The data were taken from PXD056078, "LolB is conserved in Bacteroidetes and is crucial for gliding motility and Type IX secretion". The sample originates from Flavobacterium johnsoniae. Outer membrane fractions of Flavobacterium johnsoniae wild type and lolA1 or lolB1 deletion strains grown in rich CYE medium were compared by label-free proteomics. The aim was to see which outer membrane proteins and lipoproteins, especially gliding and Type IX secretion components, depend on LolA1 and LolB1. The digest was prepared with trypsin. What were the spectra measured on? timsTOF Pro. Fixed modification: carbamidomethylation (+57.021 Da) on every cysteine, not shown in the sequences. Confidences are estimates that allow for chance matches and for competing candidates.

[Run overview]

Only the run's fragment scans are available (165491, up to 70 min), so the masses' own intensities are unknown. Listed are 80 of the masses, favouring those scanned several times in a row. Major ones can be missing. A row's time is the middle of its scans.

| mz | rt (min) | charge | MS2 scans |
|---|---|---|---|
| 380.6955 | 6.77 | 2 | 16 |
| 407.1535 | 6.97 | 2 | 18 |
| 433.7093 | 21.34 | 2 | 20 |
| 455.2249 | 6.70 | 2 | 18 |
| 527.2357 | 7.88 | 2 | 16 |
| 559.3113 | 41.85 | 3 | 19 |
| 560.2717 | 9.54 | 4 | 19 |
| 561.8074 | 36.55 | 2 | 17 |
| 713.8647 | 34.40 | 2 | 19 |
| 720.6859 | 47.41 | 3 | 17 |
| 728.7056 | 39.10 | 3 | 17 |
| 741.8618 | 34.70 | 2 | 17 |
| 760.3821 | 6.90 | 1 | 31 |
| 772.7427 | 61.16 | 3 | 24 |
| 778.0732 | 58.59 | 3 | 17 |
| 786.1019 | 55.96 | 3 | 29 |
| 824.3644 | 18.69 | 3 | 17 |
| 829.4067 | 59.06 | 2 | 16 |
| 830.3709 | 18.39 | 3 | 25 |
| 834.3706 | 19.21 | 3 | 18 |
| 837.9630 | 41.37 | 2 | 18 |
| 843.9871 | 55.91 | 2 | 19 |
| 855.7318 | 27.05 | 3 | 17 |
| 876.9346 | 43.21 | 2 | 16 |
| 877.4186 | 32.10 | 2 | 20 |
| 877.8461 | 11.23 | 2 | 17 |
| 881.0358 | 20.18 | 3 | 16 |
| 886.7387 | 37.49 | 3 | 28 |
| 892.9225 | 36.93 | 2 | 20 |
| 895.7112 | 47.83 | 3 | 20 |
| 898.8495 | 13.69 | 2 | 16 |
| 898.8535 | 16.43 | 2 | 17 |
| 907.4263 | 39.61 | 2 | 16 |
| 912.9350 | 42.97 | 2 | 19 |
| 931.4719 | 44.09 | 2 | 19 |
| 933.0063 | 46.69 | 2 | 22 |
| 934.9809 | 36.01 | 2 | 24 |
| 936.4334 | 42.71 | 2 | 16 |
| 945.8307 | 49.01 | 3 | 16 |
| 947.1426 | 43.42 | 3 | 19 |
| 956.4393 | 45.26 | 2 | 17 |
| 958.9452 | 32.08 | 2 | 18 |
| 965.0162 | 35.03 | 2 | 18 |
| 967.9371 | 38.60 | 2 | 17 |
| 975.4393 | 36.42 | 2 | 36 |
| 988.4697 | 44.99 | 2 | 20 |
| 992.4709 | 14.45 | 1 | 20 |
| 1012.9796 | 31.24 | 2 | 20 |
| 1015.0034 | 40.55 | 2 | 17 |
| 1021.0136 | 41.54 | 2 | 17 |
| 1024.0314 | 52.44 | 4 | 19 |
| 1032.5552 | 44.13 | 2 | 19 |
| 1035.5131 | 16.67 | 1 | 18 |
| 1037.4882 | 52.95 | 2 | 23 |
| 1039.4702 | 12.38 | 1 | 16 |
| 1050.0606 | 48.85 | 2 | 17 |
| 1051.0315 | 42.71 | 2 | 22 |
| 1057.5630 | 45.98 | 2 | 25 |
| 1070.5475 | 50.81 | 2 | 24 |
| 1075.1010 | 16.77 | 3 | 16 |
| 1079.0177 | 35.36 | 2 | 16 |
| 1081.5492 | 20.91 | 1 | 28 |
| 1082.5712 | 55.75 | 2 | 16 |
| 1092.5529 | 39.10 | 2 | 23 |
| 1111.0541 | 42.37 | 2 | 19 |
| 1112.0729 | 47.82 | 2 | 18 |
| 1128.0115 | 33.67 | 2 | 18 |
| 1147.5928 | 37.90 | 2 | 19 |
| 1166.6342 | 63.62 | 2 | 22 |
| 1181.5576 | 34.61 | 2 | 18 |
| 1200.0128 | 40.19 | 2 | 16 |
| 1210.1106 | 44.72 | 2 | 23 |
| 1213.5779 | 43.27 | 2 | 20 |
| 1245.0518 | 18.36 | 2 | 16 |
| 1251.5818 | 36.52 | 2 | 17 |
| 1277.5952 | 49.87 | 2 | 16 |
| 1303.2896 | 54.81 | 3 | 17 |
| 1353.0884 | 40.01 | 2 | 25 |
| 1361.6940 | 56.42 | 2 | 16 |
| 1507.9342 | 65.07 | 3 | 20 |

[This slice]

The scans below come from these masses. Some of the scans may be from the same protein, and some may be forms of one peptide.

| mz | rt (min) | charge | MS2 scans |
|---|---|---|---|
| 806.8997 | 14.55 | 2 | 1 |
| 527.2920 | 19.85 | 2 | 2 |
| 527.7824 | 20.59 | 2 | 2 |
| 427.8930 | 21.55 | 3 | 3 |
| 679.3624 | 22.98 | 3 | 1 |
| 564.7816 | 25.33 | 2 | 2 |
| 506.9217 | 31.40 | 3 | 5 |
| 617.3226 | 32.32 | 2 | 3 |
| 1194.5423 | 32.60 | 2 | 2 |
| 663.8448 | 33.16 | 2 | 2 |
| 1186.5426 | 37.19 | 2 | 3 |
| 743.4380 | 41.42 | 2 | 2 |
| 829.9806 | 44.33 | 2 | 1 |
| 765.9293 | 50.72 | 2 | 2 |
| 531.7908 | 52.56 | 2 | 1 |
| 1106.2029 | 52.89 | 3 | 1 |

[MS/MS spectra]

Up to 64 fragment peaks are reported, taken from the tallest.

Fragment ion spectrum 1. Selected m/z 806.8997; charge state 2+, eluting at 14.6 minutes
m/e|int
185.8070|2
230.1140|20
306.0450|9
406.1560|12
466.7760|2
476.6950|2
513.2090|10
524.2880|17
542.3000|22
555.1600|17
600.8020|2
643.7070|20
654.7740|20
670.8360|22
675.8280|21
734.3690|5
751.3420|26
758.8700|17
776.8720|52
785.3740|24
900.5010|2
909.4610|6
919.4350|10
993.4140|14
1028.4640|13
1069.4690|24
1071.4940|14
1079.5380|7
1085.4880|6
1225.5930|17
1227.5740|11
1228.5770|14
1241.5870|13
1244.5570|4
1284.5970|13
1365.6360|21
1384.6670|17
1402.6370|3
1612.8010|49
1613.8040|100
Annotated peaks: nothing assigned
Best candidate: no reliable match

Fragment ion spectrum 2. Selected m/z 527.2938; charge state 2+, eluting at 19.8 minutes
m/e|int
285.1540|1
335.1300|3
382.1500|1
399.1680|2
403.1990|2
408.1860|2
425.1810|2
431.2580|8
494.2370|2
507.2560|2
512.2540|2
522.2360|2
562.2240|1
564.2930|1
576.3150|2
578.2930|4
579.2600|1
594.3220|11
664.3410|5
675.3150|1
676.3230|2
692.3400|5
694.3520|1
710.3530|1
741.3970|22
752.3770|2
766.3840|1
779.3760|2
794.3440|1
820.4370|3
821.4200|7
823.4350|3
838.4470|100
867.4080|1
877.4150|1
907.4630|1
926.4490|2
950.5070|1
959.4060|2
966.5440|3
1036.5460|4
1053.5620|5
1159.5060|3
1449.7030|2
Annotated peaks: 285.1540 internal NGL, 425.1810 internal FYN, 431.2580 y4, 522.2360 internal PFYN, 594.3220 y5, 692.3400 internal PFYNGL, 741.3970 y6, 821.4200 y7-NH3, 838.4470 y7, 907.4630 b8, 966.5440 y8
Best candidate: SKPFYNGLK (prob. 99%)

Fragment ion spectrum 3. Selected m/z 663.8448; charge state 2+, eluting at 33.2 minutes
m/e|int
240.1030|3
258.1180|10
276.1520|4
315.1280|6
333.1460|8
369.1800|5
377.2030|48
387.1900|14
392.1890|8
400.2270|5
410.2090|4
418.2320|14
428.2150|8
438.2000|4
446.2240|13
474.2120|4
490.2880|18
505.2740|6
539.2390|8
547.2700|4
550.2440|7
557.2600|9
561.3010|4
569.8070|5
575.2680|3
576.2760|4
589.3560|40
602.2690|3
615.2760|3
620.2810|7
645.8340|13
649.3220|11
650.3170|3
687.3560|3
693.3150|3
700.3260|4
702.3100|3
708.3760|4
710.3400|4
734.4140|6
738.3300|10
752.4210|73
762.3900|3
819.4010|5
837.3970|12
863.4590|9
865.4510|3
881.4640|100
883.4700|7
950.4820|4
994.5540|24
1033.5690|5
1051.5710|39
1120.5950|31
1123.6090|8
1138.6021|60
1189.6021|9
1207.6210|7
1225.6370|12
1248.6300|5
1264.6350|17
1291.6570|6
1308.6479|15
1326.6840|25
Annotated peaks: 276.1520 y2, 315.1280 b4-H2O, 333.1460 b4, 377.2030 y3, 387.1900 internal SGLE, 418.2320 a5, 428.2150 b5-H2O, 446.2240 b5, 490.2880 y4, 547.2700 a6, 557.2600 b6-H2O, 569.8070 y10++, 575.2680 b6, 589.3560 y5, 710.3400 a7, 734.4140 y6-H2O, 738.3300 b7, 752.4210 y6, 819.4010 b8-H2O, 837.3970 b8, 863.4590 y7-H2O, 881.4640 y7, 950.4820 b9, 994.5540 y8, 1033.5690 y9-H2O, 1051.5710 y9, 1120.5950 y10-H2O, 1138.6021 y10, 1207.6210 y11-H2O, 1225.6370 y11, 1326.6840 parent
Best candidate: TSSGLEYVITEK (prob. 99%)

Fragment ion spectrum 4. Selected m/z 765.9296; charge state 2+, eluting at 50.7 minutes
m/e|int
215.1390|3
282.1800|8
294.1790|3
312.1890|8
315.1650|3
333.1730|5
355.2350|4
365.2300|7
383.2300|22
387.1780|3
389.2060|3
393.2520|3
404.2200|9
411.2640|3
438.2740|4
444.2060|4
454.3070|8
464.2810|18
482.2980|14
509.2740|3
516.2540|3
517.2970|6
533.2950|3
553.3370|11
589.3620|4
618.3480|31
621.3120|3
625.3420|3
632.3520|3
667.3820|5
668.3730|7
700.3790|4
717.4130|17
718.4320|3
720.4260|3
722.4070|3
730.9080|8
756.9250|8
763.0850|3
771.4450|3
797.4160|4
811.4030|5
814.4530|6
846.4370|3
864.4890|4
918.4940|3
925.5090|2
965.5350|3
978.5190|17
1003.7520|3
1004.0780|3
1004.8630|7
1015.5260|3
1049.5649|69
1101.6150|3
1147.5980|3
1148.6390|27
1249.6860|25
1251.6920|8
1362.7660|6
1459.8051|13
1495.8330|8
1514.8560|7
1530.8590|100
Annotated peaks: 215.1390 internal IT, 282.1800 b3, 315.1650 y3-H2O, 333.1730 y3, 355.2350 a4, 383.2300 b4, 404.2200 y4, 411.2640 internal PITV, 454.3070 a5, 464.2810 b5-H2O, 482.2980 b5, 517.2970 y5, 553.3370 b6, 618.3480 y6, 625.3420 y12++, 667.3820 b7, 700.3790 y7-NH3, 717.4130 y7, 756.9250 parent-H2O++, 797.4160 b8-NH3, 814.4530 b8, 864.4890 y8, 978.5190 y9, 1049.5649 y10, 1148.6390 y11, 1249.6860 y12, 1362.7660 y13, 1459.8051 y14, 1530.8590 parent
Best candidate: APITVANFVTLAEGK (prob. 99%)

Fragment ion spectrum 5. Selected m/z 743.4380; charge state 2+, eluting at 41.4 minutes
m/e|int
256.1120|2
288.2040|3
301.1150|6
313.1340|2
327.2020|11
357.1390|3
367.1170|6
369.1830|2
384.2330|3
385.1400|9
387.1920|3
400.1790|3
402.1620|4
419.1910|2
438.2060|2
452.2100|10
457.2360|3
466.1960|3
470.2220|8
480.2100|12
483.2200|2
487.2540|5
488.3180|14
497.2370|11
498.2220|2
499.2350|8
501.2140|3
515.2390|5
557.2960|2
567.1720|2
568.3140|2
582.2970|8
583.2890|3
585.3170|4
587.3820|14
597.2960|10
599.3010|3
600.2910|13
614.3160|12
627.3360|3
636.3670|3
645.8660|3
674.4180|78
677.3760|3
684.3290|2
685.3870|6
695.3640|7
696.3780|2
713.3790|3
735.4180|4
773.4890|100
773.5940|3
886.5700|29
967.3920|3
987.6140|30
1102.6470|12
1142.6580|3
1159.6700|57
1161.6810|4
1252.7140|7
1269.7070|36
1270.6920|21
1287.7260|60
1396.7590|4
Annotated peaks: 288.2040 y2, 301.1150 internal QGD, 327.2020 b3, 400.1790 internal VQGD, 402.1620 internal QGDT, 488.3180 y4, 582.2970 b6-H2O, 587.3820 y5, 600.2910 b6, 674.4180 y6, 685.3870 y13-NH3++, 695.3640 b7-H2O, 713.3790 b7, 773.4890 y7, 886.5700 y8, 987.6140 y9, 1102.6470 y10, 1142.6580 y11-NH3, 1159.6700 y11, 1269.7070 y12-H2O, 1270.6920 y12-NH3, 1287.7260 y12
Best candidate: VVQGDTIVSVSIIR (prob. 99%)

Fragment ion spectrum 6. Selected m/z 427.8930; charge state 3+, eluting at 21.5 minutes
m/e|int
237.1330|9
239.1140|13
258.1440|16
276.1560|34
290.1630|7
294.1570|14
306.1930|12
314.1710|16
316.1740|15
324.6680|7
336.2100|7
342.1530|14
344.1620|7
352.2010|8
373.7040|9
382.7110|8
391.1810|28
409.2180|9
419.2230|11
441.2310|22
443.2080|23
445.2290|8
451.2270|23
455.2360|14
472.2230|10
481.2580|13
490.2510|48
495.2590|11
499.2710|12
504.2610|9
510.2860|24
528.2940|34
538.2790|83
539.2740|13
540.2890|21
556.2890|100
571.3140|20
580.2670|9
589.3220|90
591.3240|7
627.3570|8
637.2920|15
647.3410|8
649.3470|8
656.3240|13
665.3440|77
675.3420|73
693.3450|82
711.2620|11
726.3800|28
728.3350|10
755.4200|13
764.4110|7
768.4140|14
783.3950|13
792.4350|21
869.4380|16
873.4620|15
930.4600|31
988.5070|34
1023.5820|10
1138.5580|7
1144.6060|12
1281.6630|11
Annotated peaks: 237.1330 internal HV, 239.1140 b2, 258.1440 y2-H2O, 276.1560 y2, 294.1570 internal GHV, 314.1710 internal VVD, 352.2010 b3, 391.1810 y3, 481.2580 b4-H2O, 490.2510 y4, 499.2710 b4, 528.2940 a5, 538.2790 b5-H2O, 556.2890 b5, 571.3140 y5-H2O, 589.3220 y5, 675.3420 b6-H2O, 693.3450 b6, 726.3800 y6, 783.3950 y7, 873.4620 b8-H2O, 930.4600 y8, 988.5070 b9-H2O, 1144.6060 y10, 1281.6630 parent
Best candidate: HTIFGHVVDEK (prob. 99%)

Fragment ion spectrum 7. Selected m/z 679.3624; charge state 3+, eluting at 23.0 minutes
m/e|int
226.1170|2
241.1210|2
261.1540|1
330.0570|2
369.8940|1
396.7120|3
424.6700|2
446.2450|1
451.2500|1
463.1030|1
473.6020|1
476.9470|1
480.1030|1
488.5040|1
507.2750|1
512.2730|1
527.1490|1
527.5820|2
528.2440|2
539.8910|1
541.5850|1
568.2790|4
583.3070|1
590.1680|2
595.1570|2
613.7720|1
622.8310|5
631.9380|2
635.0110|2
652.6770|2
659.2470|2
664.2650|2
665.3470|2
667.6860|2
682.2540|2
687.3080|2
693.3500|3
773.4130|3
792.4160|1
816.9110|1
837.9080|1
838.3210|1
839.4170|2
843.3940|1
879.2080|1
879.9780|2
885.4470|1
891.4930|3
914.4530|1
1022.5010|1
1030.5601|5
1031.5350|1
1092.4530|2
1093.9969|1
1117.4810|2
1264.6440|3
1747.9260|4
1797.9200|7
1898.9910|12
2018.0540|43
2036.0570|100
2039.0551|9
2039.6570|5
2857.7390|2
Relative to scan 6, the neutral mass is about 754.41 Da heavier. The peaks in common include that scan's b6. Shifted by that mass: that scan's y2 to 1030.5601 (y9 here), y10 to 1898.9910 (y17 here).
Annotated peaks: 261.1540 y2, 396.7120 b7++, 446.2450 b8++, 451.2500 y8++, 507.2750 y9-NH3++, 568.2790 b10++, 622.8310 y11++, 665.3470 a6, 693.3500 b6, 773.4130 y7, 792.4160 b7, 891.4930 b8, 1030.5601 y9, 1797.9200 y16, 1898.9910 y17, 2036.0570 parent
Best candidate: HTIFGHVVDEKGQEVVNK (prob. 99%)

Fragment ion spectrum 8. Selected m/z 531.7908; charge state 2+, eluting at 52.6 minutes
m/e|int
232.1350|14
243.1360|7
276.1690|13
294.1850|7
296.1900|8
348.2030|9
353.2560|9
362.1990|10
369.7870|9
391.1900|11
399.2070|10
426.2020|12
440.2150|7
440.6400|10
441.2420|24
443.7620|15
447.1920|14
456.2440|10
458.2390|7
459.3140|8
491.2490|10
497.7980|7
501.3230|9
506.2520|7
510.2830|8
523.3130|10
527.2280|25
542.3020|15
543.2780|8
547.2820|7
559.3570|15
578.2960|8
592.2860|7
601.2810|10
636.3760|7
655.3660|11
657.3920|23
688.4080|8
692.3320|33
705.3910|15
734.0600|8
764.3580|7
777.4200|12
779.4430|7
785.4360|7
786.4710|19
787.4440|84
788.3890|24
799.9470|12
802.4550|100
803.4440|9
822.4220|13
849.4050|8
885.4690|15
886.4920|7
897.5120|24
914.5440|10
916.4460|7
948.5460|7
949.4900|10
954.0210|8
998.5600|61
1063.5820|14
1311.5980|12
Annotated peaks: nothing assigned
Best candidate: no peptide assigned

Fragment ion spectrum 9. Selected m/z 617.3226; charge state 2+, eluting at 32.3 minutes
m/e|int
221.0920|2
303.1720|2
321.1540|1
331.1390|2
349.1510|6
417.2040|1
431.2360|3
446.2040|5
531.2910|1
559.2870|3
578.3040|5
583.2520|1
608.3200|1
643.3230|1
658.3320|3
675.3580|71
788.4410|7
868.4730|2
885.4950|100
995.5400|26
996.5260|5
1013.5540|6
Annotated peaks: 221.0920 b2, 321.1540 a3, 331.1390 b3-H2O, 349.1510 b3, 431.2360 y4, 446.2040 b4, 531.2910 a5, 559.2870 b5, 578.3040 y5, 608.3200 parent-H2O++, 658.3320 y6-NH3, 675.3580 y6, 788.4410 y7, 868.4730 y8-NH3, 885.4950 y8, 996.5260 y9-NH3, 1013.5540 y9
Best candidate: GYQPIPFQAGR (prob. 99%)

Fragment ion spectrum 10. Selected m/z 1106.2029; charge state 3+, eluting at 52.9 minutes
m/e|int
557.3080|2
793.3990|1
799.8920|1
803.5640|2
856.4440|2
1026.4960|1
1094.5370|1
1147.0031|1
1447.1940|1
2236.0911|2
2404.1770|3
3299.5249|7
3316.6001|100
Annotated peaks: 557.3080 b6, 793.3990 y13++, 856.4440 b9, 2404.1770 y21, 3316.6001 parent
Best candidate: AGILAMANNGPGTNSSQFFITHVDTPWLDNK (prob. 60%)

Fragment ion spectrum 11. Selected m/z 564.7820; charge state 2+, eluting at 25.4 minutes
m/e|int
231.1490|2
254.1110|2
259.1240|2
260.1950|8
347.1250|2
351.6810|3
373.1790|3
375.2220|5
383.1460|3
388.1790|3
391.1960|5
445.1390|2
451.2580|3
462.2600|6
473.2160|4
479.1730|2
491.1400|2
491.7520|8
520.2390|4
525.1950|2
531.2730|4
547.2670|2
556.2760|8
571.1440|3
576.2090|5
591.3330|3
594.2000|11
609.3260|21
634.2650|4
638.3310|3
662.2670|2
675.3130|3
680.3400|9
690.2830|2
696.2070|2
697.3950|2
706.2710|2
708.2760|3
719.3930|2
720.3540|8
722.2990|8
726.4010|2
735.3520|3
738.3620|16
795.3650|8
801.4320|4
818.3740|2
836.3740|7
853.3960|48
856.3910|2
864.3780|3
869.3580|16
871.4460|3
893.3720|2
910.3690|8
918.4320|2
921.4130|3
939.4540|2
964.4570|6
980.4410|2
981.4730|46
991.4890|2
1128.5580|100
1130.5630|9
Annotated peaks: 260.1950 y2, 375.2220 y3, 391.1960 b3, 462.2600 y4, 479.1730 internal DEFS, 520.2390 b4, 556.2760 parent-NH3++, 609.3260 y5, 720.3540 y6-H2O, 738.3620 y6, 836.3740 y7-NH3, 853.3960 y7, 869.3580 b7, 964.4570 b8-H2O, 981.4730 y8, 1128.5580 parent
Best candidate: FKDEFSDLK (prob. 99%)

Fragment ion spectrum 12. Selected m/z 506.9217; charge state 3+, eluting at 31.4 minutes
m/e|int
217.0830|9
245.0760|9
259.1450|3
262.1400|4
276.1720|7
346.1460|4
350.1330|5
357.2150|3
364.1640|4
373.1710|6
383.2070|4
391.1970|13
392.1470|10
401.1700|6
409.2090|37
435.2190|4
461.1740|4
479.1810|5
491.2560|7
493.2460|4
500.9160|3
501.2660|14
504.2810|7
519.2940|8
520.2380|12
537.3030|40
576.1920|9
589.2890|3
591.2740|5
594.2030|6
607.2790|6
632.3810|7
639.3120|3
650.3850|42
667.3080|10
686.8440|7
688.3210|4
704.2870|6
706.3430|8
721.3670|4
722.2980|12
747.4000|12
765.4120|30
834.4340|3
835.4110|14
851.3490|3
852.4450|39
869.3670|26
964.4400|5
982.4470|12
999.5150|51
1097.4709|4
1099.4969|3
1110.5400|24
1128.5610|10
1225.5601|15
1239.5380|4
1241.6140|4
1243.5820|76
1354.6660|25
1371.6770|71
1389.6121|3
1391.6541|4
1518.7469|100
Compared with scan 11, this peptide measures about 390.19 Da heavier. Shared peaks include scan 11's b3, b4 and b7. Shifted by that mass: scan 11's y2 to 650.3850 (y5 here), y3 to 765.4120 (y6 here), y4 to 852.4450 (y7 here), y5 to 999.5150 (y8 here), y6 to 1128.5610 (y9 here).
Annotated peaks: 217.0830 internal DE-CO, 245.0760 internal DE, 259.1450 b2-NH3, 262.1400 y2, 276.1720 b2, 350.1330 internal FSD, 357.2150 internal DLK, 373.1710 internal KDE, 383.2070 y6++, 391.1970 b3, 392.1470 internal DEF, 409.2090 y3, 491.2560 y8-H2O++, 500.9160 parent-H2O+++, 504.2810 internal DLKF, 519.2940 y4-H2O, 520.2380 b4, 537.3030 y4, 632.3810 y5-H2O, 639.3120 a5, 650.3850 y5, 667.3080 b5, 747.4000 y6-H2O, 765.4120 y6, 834.4340 y7-H2O, 835.4110 y7-NH3, 851.3490 b7-H2O, 852.4450 y7, 869.3670 b7, 964.4400 b8-H2O, 982.4470 b8, 999.5150 y8, 1110.5400 b9, 1128.5610 y9, 1225.5601 y10-H2O, 1243.5820 y10, 1354.6660 y11-NH3, 1371.6770 y11, 1518.7469 parent
Best candidate: FKDEFSDLKFDK (prob. 99%)

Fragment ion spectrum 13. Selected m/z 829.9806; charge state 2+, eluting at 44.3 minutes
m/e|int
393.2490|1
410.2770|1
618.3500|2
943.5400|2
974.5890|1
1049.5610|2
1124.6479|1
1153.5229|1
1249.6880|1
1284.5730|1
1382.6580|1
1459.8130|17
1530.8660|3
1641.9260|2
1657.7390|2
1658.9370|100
Relative to scan 4, this peptide measures about 128.10 Da heavier. Shared peaks include scan 4's y6, y10, y12 and y14. Shifted by that mass: that scan's b3 to 410.2770 (b4 here).
Annotated peaks: 393.2490 b4-NH3, 410.2770 b4, 618.3500 y6, 1049.5610 y10, 1124.6479 b11-H2O, 1249.6880 y12, 1459.8130 y14, 1530.8660 y15
Best candidate: KAPITVANFVTLAEGK (prob. 90%)

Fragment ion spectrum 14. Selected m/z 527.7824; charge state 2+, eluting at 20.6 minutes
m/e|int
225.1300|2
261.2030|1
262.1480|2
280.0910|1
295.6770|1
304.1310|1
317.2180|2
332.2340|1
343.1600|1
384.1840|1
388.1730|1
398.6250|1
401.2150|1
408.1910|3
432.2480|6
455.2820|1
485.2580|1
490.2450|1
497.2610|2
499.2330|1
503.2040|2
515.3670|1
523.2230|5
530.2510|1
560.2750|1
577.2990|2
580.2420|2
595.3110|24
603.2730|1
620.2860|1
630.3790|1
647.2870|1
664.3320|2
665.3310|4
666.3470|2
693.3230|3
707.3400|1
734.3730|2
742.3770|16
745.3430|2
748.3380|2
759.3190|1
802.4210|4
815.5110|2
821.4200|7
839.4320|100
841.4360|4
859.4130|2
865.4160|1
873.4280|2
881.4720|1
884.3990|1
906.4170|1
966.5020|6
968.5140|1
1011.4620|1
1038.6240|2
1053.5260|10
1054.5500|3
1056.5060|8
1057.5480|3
Relative to scan 2, this peptide measures about 0.98 Da heavier. Moved by the same mass: that scan's y5 to 595.3110, y6 to 742.3770, y7 to 839.4320.
Annotated peaks: 317.2180 y3, 408.1910 internal PFY, 432.2480 y4, 523.2230 internal PFYN(+0.98), 580.2420 internal PFYN(+0.98)G, 595.3110 y5, 693.3230 internal PFYN(+0.98)GL, 742.3770 y6, 839.4320 y7
Best candidate: SKPFYN(+0.98)GLK (prob. 98%)

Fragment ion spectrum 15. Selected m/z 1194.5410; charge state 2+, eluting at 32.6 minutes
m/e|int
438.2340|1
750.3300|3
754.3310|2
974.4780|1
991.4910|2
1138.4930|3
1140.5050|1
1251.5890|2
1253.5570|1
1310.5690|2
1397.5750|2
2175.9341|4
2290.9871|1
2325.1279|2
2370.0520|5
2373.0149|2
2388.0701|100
Annotated peaks: 438.2340 y4, 754.3310 y8, 974.4780 b8-NH3, 991.4910 b8, 1138.4930 y12, 1310.5690 y14, 1397.5750 y15, 2175.9341 y21, 2388.0701 parent
Best candidate: VIENFM(+15.99)IQSGDPEGTGSGDAGYK (prob. 90%)

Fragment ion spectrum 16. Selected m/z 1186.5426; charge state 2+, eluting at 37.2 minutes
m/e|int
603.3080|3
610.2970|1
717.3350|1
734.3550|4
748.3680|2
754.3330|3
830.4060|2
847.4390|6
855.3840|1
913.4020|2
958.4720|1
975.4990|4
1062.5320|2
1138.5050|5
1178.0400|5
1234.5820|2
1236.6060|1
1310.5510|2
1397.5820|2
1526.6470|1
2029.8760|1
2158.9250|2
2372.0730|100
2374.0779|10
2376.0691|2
Relative to scan 15, this peptide measures about 16.00 Da lighter. Shared peaks include scan 15's y8, y12, y14 and y15. Moved by the same mass: scan 15's b8 to 975.4990.
Annotated peaks: 603.3080 b5, 717.3350 b6-NH3, 734.3550 b6, 754.3330 y8, 830.4060 b7-NH3, 847.4390 b7, 855.3840 y9, 958.4720 b8-NH3, 975.4990 b8, 1062.5320 b9, 1138.5050 y12, 1234.5820 b11, 1310.5510 y14, 1397.5820 y15, 2372.0730 parent
Best candidate: VIENFMIQSGDPEGTGSGDAGYK (prob. 90%)

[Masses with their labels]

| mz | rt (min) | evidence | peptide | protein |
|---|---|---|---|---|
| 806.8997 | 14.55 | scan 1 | unassigned | - |
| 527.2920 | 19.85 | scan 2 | SKPFYNGLK | ppiA |
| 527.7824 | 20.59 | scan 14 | SKPFYN(+0.98)GLK | ppiA |
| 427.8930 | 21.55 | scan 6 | HTIFGHVVDEK | ppiA |
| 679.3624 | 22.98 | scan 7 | HTIFGHVVDEKGQEVVNK | ppiA |
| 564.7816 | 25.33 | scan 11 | FKDEFSDLK | ppiA |
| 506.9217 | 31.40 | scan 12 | FKDEFSDLKFDK | ppiA |
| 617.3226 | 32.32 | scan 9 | GYQPIPFQAGR | ppiA |
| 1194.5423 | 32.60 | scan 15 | VIENFM(+15.99)IQSGDPEGTGSGDAGYK | ppiA |
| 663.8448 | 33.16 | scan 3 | TSSGLEYVITEK | ppiA |
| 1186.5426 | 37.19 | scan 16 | VIENFMIQSGDPEGTGSGDAGYK | ppiA |
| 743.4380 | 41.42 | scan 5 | VVQGDTIVSVSIIR | ppiA |
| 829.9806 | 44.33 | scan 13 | KAPITVANFVTLAEGK | ppiA |
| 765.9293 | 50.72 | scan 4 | APITVANFVTLAEGK | ppiA |
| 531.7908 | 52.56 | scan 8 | unassigned | - |
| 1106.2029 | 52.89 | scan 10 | AGILAMANNGPGTNSSQFFITHVDTPWLDNK (uncertain) | ppiA, if the peptide is right |

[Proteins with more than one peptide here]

- Scans 2, 3, 4, 5, 6, 7, 9, 11, 12, 13, 14, 15 and 16: 11 peptides of peptidylprolyl isomerase (ppiA, Q8KRN3). These scans cover residues 47-62, 73-81, 85-119, 151-182, 231-242 and 291-301 of its 357 residues. Scan 10 may belong here too.